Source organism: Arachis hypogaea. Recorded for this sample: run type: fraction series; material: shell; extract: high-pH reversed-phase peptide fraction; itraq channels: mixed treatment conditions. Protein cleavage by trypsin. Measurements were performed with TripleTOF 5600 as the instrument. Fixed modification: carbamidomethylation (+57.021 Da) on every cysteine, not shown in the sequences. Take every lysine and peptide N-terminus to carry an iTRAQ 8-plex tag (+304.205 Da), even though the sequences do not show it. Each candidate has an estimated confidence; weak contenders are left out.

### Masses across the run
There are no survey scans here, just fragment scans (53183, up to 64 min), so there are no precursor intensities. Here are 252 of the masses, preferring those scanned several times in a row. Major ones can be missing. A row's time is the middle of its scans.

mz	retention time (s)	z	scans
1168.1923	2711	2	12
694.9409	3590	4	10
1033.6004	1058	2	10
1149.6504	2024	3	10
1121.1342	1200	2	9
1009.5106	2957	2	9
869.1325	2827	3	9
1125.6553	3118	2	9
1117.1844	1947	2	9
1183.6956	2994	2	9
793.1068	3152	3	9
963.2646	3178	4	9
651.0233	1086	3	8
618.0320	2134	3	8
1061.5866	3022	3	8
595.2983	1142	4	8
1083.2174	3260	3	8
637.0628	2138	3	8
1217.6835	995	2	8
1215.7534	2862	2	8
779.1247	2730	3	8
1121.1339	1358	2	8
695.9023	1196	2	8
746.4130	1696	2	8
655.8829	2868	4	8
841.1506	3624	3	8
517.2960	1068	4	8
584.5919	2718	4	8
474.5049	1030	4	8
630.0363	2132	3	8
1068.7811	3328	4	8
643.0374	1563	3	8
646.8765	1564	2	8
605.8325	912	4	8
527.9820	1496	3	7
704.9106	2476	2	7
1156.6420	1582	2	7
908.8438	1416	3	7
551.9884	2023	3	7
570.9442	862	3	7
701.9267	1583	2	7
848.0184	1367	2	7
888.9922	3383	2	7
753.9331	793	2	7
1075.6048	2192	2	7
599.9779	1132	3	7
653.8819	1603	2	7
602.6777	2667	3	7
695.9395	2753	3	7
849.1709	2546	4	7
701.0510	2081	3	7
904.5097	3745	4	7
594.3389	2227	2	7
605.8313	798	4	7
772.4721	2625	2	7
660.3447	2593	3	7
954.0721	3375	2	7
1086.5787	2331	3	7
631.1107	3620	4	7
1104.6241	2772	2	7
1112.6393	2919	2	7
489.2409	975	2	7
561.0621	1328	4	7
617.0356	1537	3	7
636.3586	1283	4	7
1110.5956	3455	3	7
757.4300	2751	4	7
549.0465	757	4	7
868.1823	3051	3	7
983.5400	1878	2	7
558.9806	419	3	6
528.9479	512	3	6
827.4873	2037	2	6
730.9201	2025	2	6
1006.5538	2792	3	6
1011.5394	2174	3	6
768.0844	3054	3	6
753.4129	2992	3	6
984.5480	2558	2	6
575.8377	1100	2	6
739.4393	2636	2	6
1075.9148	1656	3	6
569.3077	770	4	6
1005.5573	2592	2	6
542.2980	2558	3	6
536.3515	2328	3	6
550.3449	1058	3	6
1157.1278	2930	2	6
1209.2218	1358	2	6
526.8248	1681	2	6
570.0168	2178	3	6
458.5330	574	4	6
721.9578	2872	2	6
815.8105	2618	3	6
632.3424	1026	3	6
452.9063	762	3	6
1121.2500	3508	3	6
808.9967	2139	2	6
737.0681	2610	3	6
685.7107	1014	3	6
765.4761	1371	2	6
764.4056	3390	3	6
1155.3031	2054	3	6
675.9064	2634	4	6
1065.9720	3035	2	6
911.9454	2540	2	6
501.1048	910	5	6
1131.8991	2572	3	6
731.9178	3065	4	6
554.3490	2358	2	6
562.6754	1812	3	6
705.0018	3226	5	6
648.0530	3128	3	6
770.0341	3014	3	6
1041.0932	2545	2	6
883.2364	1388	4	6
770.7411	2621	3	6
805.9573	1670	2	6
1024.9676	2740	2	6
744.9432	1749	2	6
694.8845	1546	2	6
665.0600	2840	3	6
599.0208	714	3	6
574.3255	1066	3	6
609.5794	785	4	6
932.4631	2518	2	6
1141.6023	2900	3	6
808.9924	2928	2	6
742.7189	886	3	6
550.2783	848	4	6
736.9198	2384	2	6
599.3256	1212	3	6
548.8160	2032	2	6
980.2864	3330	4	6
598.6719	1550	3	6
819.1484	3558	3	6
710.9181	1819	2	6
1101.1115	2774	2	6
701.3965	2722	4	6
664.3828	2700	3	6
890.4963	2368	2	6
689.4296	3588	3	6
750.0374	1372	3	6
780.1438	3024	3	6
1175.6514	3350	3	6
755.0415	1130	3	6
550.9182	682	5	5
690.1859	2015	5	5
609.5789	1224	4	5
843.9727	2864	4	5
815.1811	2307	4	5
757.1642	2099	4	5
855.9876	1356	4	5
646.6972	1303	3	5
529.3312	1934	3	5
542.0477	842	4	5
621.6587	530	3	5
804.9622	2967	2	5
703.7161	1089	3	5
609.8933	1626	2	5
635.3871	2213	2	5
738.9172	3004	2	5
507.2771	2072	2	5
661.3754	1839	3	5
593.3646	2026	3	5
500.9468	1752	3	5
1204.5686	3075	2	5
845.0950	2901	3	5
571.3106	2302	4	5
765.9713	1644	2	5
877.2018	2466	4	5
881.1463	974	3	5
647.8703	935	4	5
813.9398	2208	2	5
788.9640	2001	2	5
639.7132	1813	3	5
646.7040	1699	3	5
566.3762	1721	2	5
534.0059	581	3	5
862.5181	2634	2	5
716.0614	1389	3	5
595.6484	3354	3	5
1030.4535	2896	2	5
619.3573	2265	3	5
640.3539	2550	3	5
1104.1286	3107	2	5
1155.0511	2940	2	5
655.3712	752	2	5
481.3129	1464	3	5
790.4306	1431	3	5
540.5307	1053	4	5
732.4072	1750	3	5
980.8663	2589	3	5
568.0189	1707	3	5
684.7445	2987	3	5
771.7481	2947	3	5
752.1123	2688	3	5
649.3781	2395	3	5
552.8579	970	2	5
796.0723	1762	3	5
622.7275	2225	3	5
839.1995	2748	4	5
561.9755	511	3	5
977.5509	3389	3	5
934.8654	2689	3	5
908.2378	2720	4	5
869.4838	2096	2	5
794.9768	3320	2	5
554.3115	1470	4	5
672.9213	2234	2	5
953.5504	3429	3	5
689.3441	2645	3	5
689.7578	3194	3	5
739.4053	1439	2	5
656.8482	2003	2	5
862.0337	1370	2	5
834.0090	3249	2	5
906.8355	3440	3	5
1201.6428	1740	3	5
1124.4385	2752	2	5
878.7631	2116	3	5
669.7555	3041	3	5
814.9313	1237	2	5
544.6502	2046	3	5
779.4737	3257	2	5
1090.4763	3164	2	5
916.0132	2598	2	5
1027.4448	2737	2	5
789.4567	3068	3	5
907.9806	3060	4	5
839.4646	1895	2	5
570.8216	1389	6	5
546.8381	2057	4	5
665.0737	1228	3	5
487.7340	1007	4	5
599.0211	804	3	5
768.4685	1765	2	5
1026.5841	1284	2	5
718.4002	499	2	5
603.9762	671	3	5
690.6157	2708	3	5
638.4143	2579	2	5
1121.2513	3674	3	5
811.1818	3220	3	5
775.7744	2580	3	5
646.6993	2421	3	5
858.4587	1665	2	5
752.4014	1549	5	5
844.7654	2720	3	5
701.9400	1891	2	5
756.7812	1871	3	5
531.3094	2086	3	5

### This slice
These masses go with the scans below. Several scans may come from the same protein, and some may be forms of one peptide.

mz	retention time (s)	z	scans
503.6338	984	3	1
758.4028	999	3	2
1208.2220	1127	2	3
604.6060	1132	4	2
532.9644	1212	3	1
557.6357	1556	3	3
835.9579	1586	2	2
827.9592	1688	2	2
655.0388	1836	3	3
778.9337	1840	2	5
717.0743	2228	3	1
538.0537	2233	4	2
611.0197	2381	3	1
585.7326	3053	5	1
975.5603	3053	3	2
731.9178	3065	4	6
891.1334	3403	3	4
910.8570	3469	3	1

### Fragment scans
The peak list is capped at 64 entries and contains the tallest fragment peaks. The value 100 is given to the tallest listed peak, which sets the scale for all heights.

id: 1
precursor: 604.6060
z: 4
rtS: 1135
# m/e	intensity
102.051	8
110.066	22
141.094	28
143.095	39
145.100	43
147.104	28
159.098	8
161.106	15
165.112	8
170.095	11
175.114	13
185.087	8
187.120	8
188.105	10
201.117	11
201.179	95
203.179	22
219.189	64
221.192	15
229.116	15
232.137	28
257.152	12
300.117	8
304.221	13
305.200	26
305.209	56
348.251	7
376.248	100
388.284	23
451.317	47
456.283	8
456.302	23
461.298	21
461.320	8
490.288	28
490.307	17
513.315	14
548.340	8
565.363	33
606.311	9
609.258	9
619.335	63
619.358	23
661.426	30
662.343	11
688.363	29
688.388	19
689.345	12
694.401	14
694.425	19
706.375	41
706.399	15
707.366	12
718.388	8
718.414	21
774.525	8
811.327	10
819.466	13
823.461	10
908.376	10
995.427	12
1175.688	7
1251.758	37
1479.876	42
Top hit: ANDTIKLDLEENK 99%
Peaks accounted for: a1 348.251 | b1 376.248 | y1 451.317 | b2 490.288 | y2-NH3 548.340 | y2 565.363 | internal KLD 661.426 | b4-H2O 688.363 | b4-NH3 689.345 | y3 694.401 | b4 706.375 | b5 819.466 | y4 823.461 | b6 1251.758 | b8 1479.876

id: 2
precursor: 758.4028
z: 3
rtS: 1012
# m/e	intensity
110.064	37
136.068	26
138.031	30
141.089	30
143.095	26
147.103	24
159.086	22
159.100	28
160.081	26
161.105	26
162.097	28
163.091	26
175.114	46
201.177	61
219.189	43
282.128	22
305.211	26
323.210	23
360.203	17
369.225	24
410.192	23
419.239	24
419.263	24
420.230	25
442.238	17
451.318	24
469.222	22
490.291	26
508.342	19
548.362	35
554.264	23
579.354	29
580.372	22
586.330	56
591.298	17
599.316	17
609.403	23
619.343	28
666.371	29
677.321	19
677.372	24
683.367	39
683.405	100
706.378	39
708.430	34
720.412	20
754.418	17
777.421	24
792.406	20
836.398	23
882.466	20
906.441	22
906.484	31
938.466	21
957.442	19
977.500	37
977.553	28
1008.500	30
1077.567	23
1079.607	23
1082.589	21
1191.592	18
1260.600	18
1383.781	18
Top hit: NAESAEAVDSLQAPPVTNR 99%
Peaks accounted for: tag ion 305.211 | b1 419.263 | b2 490.291 | y5 586.330 | y11²⁺ 599.316 | b3 619.343 | b4 706.378 | y7 754.418 | y8 882.466 | b6 906.441 | b7 977.500 | y9-H2O 977.553 | y10 1082.589 | b9 1191.592 | b10-H2O 1260.600

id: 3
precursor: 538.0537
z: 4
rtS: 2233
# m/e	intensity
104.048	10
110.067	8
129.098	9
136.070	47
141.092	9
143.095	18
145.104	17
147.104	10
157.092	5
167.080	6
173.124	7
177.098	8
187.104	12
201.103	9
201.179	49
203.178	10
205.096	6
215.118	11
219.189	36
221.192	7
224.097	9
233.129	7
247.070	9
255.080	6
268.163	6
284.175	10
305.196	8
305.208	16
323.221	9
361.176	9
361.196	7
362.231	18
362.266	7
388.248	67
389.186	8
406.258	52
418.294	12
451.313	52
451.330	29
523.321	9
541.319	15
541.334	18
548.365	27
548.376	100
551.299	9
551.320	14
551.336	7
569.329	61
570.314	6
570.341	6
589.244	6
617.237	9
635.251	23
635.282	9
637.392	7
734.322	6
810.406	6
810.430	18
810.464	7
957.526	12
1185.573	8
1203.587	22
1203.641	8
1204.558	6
Top hit: TYPSGFMDVVSIPK 90%
Peaks accounted for: internal PSGF 389.186 | b1 406.258 | y1 451.313 | a2 541.334 | y2 548.376 | b2-H2O 551.320 | b2 569.329 | internal PSGFMD 635.251 | b5 810.430 | b8-H2O 1185.573 | b8 1203.587

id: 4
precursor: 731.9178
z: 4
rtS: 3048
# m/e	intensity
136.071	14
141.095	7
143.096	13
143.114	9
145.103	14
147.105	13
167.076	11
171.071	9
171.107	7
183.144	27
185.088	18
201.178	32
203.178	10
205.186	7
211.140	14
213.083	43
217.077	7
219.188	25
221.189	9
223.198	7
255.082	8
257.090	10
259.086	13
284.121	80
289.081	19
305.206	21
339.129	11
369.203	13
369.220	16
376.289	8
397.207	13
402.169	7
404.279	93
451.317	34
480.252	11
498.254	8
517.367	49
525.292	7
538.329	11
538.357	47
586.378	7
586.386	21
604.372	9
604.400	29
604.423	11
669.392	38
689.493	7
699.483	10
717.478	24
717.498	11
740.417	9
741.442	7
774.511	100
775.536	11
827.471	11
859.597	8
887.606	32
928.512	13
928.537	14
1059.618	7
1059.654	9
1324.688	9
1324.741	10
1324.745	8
Top hit: VISLGIGDTTEPIPDAITSAMSK 99%
Peaks accounted for: a1 376.289 | internal IPDA 397.207 | b1 404.279 | y1 451.317 | internal PDAIT 498.254 | b2 517.367 | y2 538.357 | b3-H2O 586.386 | b3 604.400 | y3 669.392 | b4-H2O 699.483 | b4 717.478 | y4 740.417 | b5 774.511 | y5 827.471 | y6 928.512 | b8 1059.618 | y10 1324.688

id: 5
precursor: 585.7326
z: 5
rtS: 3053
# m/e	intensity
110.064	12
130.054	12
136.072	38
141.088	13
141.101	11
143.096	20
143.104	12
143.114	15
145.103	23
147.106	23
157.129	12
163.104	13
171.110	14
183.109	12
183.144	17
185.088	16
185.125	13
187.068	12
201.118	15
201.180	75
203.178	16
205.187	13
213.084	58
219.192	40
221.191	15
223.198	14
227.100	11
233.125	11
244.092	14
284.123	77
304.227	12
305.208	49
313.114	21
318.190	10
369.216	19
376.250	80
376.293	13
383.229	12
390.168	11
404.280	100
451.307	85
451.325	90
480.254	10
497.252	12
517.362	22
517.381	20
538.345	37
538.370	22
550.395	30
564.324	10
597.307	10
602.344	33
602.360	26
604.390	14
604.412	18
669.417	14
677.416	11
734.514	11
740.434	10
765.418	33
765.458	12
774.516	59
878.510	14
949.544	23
Same neutral mass as scan 4, at another charge and at about the same time. Recurring here: that scan's b1, b2, b3, b5, y1, y2 and y4.
Top hit: VISLGIGDTTEPIPDAITSAMSK 90%
Peaks accounted for: internal PDA 284.123 | a1 376.293 | b1 404.280 | y1 451.325 | b2 517.362 | y2 538.345 | b3 604.390 | y4 740.434 | b5 774.516

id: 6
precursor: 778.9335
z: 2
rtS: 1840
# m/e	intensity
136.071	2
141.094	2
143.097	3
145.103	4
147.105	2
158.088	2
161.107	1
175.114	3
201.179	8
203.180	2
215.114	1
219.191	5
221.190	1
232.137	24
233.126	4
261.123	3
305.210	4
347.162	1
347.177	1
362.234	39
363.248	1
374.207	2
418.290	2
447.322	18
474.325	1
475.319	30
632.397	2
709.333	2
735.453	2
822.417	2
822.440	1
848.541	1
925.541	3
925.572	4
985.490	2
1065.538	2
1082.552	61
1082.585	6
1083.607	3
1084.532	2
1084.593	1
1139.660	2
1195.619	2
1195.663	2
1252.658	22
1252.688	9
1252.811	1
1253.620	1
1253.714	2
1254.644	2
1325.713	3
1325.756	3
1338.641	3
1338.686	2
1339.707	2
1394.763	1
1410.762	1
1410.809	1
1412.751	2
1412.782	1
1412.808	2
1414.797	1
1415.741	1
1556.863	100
Top hit: GIPYLNTFDGR 99%
Peaks accounted for: y2-NH3 215.114 | y2 232.137 | y3 347.162 | b1 362.234 | internal IPY 374.207 | a2 447.322 | b2 475.319 | y6 709.333 | b4 735.453 | y7 822.417 | b5 848.541 | y8 985.490 | y9 1082.552 | y10 1195.619 | b9 1325.713

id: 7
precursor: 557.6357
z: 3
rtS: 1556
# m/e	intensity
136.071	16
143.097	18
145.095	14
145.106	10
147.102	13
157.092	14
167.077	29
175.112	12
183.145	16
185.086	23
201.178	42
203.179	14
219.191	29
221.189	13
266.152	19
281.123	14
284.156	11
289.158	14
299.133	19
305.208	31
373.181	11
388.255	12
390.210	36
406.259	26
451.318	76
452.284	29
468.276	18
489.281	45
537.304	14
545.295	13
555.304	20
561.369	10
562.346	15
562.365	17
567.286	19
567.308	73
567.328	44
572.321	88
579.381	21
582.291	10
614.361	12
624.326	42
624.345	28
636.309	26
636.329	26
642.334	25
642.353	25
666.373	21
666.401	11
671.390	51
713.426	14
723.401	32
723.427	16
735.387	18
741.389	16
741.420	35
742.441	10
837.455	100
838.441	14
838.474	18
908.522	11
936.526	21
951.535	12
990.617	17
Top hit: FDVGNVVM(+15.99)VTGGR 99%
Peaks accounted for: y3 289.158 | y4-NH3 373.181 | y4 390.210 | b1 452.284 | y5 489.281 | b2 567.308 | y6-CH4SO 572.321 | y6 636.309 | b3 666.373 | y7-CH4SO 671.390 | b4 723.401 | y7 735.387 | b5 837.455 | a6 908.522 | b6 936.526

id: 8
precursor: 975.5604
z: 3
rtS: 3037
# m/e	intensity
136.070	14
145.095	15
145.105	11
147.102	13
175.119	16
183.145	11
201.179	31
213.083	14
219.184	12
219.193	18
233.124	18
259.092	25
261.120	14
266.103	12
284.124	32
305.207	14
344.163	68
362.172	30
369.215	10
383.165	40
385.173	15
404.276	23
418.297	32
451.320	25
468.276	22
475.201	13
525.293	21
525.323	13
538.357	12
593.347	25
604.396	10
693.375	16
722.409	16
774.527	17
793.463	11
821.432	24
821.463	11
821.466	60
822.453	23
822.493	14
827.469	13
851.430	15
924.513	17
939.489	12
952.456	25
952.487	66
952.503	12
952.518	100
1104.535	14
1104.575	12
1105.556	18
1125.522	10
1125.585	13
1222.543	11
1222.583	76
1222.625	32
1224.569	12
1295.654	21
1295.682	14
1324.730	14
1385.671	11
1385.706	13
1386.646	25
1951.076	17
Same neutral mass as scan 4, at another charge and at about the same time. Shared peaks include scan 4's b1, b3, y1, y2 and y5.
Top hit: VISLGIGDTTEPIPDAITSAMSK 90%
Peaks accounted for: b1 404.276 | y1 451.320 | y2 538.357 | b3 604.396 | y4-H2O 722.409 | y5 827.469 | y19²⁺ 1104.575 | y10 1324.730

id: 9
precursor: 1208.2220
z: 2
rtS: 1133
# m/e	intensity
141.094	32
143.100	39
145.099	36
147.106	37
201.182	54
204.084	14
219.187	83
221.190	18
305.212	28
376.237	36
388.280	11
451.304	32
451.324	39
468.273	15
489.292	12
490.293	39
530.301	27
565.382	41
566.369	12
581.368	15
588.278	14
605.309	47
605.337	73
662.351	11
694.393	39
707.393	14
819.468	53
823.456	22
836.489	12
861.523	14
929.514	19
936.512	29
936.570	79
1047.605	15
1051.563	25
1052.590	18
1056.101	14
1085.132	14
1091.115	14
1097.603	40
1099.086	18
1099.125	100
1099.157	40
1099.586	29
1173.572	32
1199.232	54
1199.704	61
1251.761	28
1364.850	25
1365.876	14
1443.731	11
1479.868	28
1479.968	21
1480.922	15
Same neutral mass as scan 1, at another charge and at about the same time. The peaks in common include scan 1's b2, b5, b6, b8, y1, y3 and y4.
Top hit: ANDTIKLDLEENK 99%
Peaks accounted for: tag ion 305.212 | y1 451.324 | b2 490.293 | b3 605.309 | y3 694.393 | b5 819.468 | y4 823.456 | y5 936.512 | y6 1051.563 | parent-NH3²⁺ 1199.704 | b6 1251.761 | b7 1364.850 | b8 1479.868

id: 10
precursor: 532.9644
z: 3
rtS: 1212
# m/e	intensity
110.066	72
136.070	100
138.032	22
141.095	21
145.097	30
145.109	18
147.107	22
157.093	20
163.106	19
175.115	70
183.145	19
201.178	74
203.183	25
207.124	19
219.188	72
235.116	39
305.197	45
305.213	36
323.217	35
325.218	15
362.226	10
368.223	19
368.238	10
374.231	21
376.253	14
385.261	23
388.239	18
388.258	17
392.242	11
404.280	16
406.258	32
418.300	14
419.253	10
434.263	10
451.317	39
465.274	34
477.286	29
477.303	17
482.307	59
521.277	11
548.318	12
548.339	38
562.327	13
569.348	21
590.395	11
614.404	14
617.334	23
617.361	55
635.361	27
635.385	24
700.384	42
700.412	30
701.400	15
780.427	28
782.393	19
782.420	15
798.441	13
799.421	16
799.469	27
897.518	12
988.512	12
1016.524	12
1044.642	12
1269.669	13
Top hit: TAASYVMSPPIR 99%
Peaks accounted for: tag ion 305.213 | y3-NH3 368.223 | y3 385.261 | b1 406.258 | y4-NH3 465.274 | b2 477.303 | y4 482.307 | b3 548.339 | y5 569.348 | b4-H2O 617.361 | b4 635.361 | y6 700.384 | b5-H2O 780.427 | y7-NH3 782.420 | b5 798.441 | y7 799.469 | b6 897.518

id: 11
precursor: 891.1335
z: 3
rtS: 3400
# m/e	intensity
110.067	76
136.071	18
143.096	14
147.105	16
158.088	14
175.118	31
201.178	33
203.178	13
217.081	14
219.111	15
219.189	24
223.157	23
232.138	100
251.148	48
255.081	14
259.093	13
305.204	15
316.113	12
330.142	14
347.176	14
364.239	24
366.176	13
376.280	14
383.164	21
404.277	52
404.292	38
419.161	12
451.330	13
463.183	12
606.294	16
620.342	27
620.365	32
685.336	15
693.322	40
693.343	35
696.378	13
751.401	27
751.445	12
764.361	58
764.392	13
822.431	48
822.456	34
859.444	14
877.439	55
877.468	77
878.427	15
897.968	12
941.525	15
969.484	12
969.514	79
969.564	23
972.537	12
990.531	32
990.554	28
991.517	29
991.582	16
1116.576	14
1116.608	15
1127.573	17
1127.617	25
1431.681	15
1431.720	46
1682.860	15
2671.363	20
Top hit: VTDMAFFAEDLHLLASASTDGR 99%
Peaks accounted for: y1 175.118 | y2 232.138 | internal AED 316.113 | y3-NH3 330.142 | y3 347.176 | internal LHL 364.239 | a1 376.280 | b1 404.277 | internal TDMA 419.161 | internal FAED 463.183 | y6 606.294 | b3 620.365 | y7 693.322 | b4 751.401 | y8 764.361 | b5 822.431 | y9-H2O 859.444 | y9 877.439 | b13²⁺ 897.968 | b6 969.514 | y10 990.531 | b7 1116.576 | y11 1127.573 | b10 1431.681 | parent 2671.363

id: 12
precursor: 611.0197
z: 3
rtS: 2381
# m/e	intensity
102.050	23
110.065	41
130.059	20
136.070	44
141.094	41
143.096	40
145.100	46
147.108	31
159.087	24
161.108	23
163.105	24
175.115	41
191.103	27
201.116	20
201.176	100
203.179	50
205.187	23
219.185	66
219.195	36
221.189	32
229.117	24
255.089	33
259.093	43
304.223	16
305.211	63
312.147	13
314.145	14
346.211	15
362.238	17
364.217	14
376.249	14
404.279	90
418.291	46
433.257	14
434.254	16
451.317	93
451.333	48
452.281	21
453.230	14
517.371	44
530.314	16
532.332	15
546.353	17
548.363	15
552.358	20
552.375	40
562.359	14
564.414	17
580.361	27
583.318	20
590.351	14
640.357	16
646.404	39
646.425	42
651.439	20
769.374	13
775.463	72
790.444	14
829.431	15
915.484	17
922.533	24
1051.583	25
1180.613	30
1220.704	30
Top hit: VIEEFEEVTK 99%
Peaks accounted for: b1 404.279 | y1 451.317 | b2 517.371 | y2 552.358 | b3 646.404 | y3 651.439 | b4 775.463 | b5 922.533 | b6 1051.583 | b7 1180.613

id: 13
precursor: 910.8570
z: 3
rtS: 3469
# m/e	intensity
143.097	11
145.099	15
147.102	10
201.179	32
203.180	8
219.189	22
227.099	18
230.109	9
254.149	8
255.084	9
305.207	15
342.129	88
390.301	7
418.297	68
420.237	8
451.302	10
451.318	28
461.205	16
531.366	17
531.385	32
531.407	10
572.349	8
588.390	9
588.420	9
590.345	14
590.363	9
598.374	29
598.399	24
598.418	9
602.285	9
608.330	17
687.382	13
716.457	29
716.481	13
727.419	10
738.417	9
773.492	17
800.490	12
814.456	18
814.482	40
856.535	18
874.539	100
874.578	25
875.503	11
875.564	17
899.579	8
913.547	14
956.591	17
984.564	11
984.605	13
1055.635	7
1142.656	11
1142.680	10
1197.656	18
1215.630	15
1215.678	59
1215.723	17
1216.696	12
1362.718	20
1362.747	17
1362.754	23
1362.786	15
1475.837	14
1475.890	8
Top hit: LIGQGTPEDFLISAAVSEFK 99%
Peaks accounted for: internal PED 342.129 | a1 390.301 | b1 418.297 | y1 451.318 | b2 531.385 | internal PEDFL 602.285 | b4 716.457 | y3 727.419 | b5 773.492 | y4 814.456 | b6-H2O 856.535 | b6 874.539 | y5 913.547 | y6 984.564 | y8 1142.656 | b9-H2O 1197.656 | b9 1215.630 | b10 1362.718

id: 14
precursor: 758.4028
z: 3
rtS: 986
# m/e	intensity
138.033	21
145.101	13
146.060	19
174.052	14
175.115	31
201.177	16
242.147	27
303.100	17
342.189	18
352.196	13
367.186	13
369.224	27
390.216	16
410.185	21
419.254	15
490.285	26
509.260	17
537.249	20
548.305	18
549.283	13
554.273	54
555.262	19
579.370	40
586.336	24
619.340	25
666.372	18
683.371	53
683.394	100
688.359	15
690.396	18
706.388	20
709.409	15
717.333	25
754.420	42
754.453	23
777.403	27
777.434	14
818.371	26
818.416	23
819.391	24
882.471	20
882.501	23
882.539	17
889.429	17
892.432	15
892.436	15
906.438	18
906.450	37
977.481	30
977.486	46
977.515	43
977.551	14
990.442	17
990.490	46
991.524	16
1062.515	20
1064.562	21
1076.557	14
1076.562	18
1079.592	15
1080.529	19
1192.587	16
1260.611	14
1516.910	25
Same precursor as scan 2 and at about the same time. Shared peaks include that scan's b1, b2, b3, b6, b7, y5, y7 and y8.
Top hit: NAESAEAVDSLQAPPVTNR 99%
Peaks accounted for: y6²⁺ 342.189 | y3 390.216 | b1 419.254 | b2 490.285 | y5 586.336 | b3 619.340 | y6 683.394 | b4-H2O 688.359 | y7 754.420 | b5 777.403 | y8 882.471 | b6-NH3 889.429 | y17²⁺ 892.436 | b6 906.450 | b7 977.486 | y9-H2O 977.551 | b8 1076.557 | b10-H2O 1260.611

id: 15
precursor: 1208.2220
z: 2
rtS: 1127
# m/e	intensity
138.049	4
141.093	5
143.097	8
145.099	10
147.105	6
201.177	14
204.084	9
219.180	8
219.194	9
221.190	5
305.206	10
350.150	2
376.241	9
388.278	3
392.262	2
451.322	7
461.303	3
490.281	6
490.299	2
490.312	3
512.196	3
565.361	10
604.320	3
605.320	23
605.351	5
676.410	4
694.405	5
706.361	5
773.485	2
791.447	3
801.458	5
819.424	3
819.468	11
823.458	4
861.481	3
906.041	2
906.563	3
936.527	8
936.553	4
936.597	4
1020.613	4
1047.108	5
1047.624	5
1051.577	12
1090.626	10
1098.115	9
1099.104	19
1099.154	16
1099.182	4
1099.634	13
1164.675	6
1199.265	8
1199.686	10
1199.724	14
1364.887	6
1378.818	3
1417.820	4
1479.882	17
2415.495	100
The same precursor as scan 9 and at about the same time. The peaks in common include that scan's b2, b3, b8, y1, y3, y4, y5 and y6.
Top hit: ANDTIKLDLEENK 99%
Peaks accounted for: y1 451.322 | b2 490.299 | y2 565.361 | b3 605.320 | y3 694.405 | b4 706.361 | y4 823.458 | y10²⁺ 906.041 | y5 936.527 | y6 1051.577 | parent-NH3²⁺ 1199.686 | b8 1479.882

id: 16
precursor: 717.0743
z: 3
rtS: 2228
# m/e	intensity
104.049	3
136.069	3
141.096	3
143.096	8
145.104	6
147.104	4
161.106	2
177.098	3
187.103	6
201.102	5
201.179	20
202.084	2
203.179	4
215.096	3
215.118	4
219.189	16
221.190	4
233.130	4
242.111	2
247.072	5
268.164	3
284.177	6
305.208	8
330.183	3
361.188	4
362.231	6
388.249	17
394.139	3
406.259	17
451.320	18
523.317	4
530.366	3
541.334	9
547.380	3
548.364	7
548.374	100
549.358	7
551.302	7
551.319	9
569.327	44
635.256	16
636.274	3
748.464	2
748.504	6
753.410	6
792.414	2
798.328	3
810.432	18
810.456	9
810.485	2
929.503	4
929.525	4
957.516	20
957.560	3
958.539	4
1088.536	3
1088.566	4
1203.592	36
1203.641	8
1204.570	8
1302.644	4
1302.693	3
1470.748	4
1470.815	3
The same neutral mass as scan 3, at another charge and at about the same time. The peaks in common include that scan's b1, b2, b5, y1 and y2.
Top hit: TYPSGFMDVVSIPK 99%
Peaks accounted for: b1 406.259 | y1 451.320 | y2-H2O 530.366 | a2 541.334 | y2 548.374 | b2-H2O 551.319 | b2 569.327 | internal PSGFMD 635.256 | b4 753.410 | b5-H2O 792.414 | b5 810.432 | a6 929.503 | b6 957.516 | b7 1088.536 | b9 1302.644 | b11-H2O 1470.748

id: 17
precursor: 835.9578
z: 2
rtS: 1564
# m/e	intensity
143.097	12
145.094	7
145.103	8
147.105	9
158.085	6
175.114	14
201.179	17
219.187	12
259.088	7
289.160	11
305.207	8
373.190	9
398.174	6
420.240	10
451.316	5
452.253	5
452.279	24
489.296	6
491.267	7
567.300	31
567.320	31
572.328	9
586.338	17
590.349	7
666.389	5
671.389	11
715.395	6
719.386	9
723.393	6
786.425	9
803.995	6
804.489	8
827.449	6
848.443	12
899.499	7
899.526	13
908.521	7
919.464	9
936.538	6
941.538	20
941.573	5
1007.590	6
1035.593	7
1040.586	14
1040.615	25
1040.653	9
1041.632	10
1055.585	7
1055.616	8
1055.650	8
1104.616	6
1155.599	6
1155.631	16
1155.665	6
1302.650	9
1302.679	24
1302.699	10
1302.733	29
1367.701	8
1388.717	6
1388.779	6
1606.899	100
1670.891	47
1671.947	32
Same neutral mass as scan 7, in a different charge state and at about the same time. Shared peaks include scan 7's b1, b2, b4 and y3.
Top hit: FDVGNVVM(+15.99)VTGGR 90%
Peaks accounted for: y3 289.160 | y4-NH3 373.190 | b1 452.279 | b2 567.300 | b3 666.389 | b4 723.393 | b6-NH3 919.464 | b7 1035.593 | y12-CH4SO 1155.599

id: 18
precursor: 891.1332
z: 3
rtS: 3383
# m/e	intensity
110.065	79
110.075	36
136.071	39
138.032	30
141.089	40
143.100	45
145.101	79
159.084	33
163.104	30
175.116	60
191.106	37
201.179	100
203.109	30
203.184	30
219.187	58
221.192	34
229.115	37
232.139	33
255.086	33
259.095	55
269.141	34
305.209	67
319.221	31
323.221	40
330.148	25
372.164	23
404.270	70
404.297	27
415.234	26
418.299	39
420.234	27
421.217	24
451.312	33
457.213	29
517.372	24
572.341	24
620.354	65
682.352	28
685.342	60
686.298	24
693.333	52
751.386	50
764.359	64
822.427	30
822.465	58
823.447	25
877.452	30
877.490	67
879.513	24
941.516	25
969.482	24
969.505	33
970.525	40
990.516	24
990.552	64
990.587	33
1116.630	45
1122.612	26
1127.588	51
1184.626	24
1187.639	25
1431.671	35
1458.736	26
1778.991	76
The same precursor as scan 11 and at about the same time. Recurring here: scan 11's b6, b10, y1, y2, y8, y9, y10 and y11.
Top hit: VTDMAFFAEDLHLLASASTDGR 99%
Peaks accounted for: y1 175.116 | y2 232.139 | tag ion 305.209 | b3 620.354 | b4 751.386 | y8 764.359 | b5 822.427 | y9 877.452 | b6 969.505 | y10 990.516 | y11 1127.588 | b10 1431.671

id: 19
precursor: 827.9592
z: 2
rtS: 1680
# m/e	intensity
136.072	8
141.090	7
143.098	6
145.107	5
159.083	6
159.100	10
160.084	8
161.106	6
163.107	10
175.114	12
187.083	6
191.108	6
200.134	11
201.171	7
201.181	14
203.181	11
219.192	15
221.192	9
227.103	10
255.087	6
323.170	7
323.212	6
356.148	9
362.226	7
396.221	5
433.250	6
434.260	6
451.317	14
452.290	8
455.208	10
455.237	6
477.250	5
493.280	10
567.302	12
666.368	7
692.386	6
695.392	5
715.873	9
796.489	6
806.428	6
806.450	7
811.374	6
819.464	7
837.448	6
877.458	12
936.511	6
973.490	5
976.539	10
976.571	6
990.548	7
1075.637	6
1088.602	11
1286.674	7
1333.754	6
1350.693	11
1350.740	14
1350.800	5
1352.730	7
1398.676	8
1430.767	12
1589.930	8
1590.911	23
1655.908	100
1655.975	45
Compared with scan 7, this peptide measures about 15.98 Da lighter. Recurring here: scan 7's b1, b2, b3, b5 and b6.
Top hit: FDVGNVVMVTGGR 90%
Peaks accounted for: b1 452.290 | b2 567.302 | b3 666.368 | b5 837.448 | b6 936.511 | y11 1088.602

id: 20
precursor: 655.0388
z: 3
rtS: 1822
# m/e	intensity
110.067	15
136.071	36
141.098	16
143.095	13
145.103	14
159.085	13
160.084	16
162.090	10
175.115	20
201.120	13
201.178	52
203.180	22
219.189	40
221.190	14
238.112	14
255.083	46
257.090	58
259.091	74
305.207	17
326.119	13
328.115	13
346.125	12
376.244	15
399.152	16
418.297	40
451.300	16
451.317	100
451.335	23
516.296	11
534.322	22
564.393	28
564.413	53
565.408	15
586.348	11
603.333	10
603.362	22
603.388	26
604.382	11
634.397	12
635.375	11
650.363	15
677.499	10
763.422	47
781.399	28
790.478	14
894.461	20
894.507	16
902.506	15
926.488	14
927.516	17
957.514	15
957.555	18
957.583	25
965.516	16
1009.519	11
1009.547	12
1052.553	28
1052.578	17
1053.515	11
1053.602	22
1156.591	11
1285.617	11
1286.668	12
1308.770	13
Top hit: LTDEYTEELLK selected as M+1 98%
Peaks accounted for: b1 418.297 | y1 451.317 | y2 564.393 | y3 677.499 | b4 763.422 | b5 926.488 | b6-H2O 1009.519 | b7 1156.591 | b8 1285.617

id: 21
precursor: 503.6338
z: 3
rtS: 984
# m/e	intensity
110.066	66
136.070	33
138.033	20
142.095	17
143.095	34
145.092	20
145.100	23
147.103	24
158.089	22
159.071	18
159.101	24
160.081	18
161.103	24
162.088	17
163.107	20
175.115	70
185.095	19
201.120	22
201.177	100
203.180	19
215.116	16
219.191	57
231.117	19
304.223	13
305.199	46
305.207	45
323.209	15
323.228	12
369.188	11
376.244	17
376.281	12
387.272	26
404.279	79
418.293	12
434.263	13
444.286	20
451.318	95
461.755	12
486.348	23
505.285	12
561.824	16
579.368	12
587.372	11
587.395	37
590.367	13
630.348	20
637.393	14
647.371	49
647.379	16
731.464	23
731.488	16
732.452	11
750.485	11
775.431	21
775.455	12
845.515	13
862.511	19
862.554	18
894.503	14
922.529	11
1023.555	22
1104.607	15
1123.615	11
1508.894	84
Top hit: RADQFTVLVR 90%
Peaks accounted for: y3 387.272 | b5²⁺ 461.755 | y4 486.348 | b7²⁺ 561.824 | y5 587.395 | b3-NH3 630.348 | b3 647.379 | b4 775.431 | y7 862.511 | b6 1023.555 | b7-H2O 1104.607 | parent 1508.894

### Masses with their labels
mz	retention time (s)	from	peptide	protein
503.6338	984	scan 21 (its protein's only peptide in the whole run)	RADQFTVLVR	Calcium permeable stress-gated cation channel (A0A445EL38) (rests on one peptide)
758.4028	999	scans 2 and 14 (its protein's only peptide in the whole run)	NAESAEAVDSLQAPPVTNR	Protein kinase domain-containing protein (A0A444YZ99) (rests on one peptide)
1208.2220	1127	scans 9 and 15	ANDTIKLDLEENK	40S ribosomal protein S4 (A0A444XRT3)
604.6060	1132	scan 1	ANDTIKLDLEENK	40S ribosomal protein S4 (A0A444XRT3)
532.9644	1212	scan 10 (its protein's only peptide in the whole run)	TAASYVMSPPIR	dihydropyrimidinase (A0A445C471) (rests on one peptide)
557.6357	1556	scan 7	FDVGNVVM(+15.99)VTGGR	40S ribosomal protein S4 (A0A444XRT3)
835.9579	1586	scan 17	FDVGNVVM(+15.99)VTGGR	40S ribosomal protein S4 (A0A444XRT3)
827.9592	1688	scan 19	FDVGNVVMVTGGR	40S ribosomal protein S4 (A0A444XRT3)
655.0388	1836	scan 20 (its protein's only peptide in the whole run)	LTDEYTEELLK selected as M+1	CBM20 domain-containing protein (A0A444XTP1) (rests on one peptide)
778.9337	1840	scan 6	GIPYLNTFDGR	40S ribosomal protein S4 (A0A444XRT3)
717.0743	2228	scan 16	TYPSGFMDVVSIPK	40S ribosomal protein S4 (A0A444XRT3)
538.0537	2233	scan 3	TYPSGFMDVVSIPK	40S ribosomal protein S4 (A0A444XRT3)
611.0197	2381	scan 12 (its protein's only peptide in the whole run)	VIEEFEEVTK	Jasmonic acid-amido synthetase JAR1 (A0A445EHY1) (rests on one peptide)
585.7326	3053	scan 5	VISLGIGDTTEPIPDAITSAMSK	Aminotransferase class I/classII large domain-containing protein (A0A445E7W0)
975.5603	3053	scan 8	VISLGIGDTTEPIPDAITSAMSK	Aminotransferase class I/classII large domain-containing protein (A0A445E7W0)
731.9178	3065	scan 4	VISLGIGDTTEPIPDAITSAMSK	Aminotransferase class I/classII large domain-containing protein (A0A445E7W0)
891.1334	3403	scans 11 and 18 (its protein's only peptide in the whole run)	VTDMAFFAEDLHLLASASTDGR	Enhancer of mRNA-decapping protein 4 WD40 repeat region domain-containing protein (A0A444ZD55) (rests on one peptide)
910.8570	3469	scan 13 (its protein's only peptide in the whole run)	LIGQGTPEDFLISAAVSEFK	Superoxide dismutase copper chaperone (A0A445ER89) (rests on one peptide)

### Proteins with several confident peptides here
- Scans 1, 3, 6, 7, 9, 15, 16, 17 and 19: 4 peptides of 40S ribosomal protein S4 (Ahy_B09g098635, A0A444XRT3). These scans cover residues 81-94, 135-145, 156-168 and 175-187 of its 264 residues.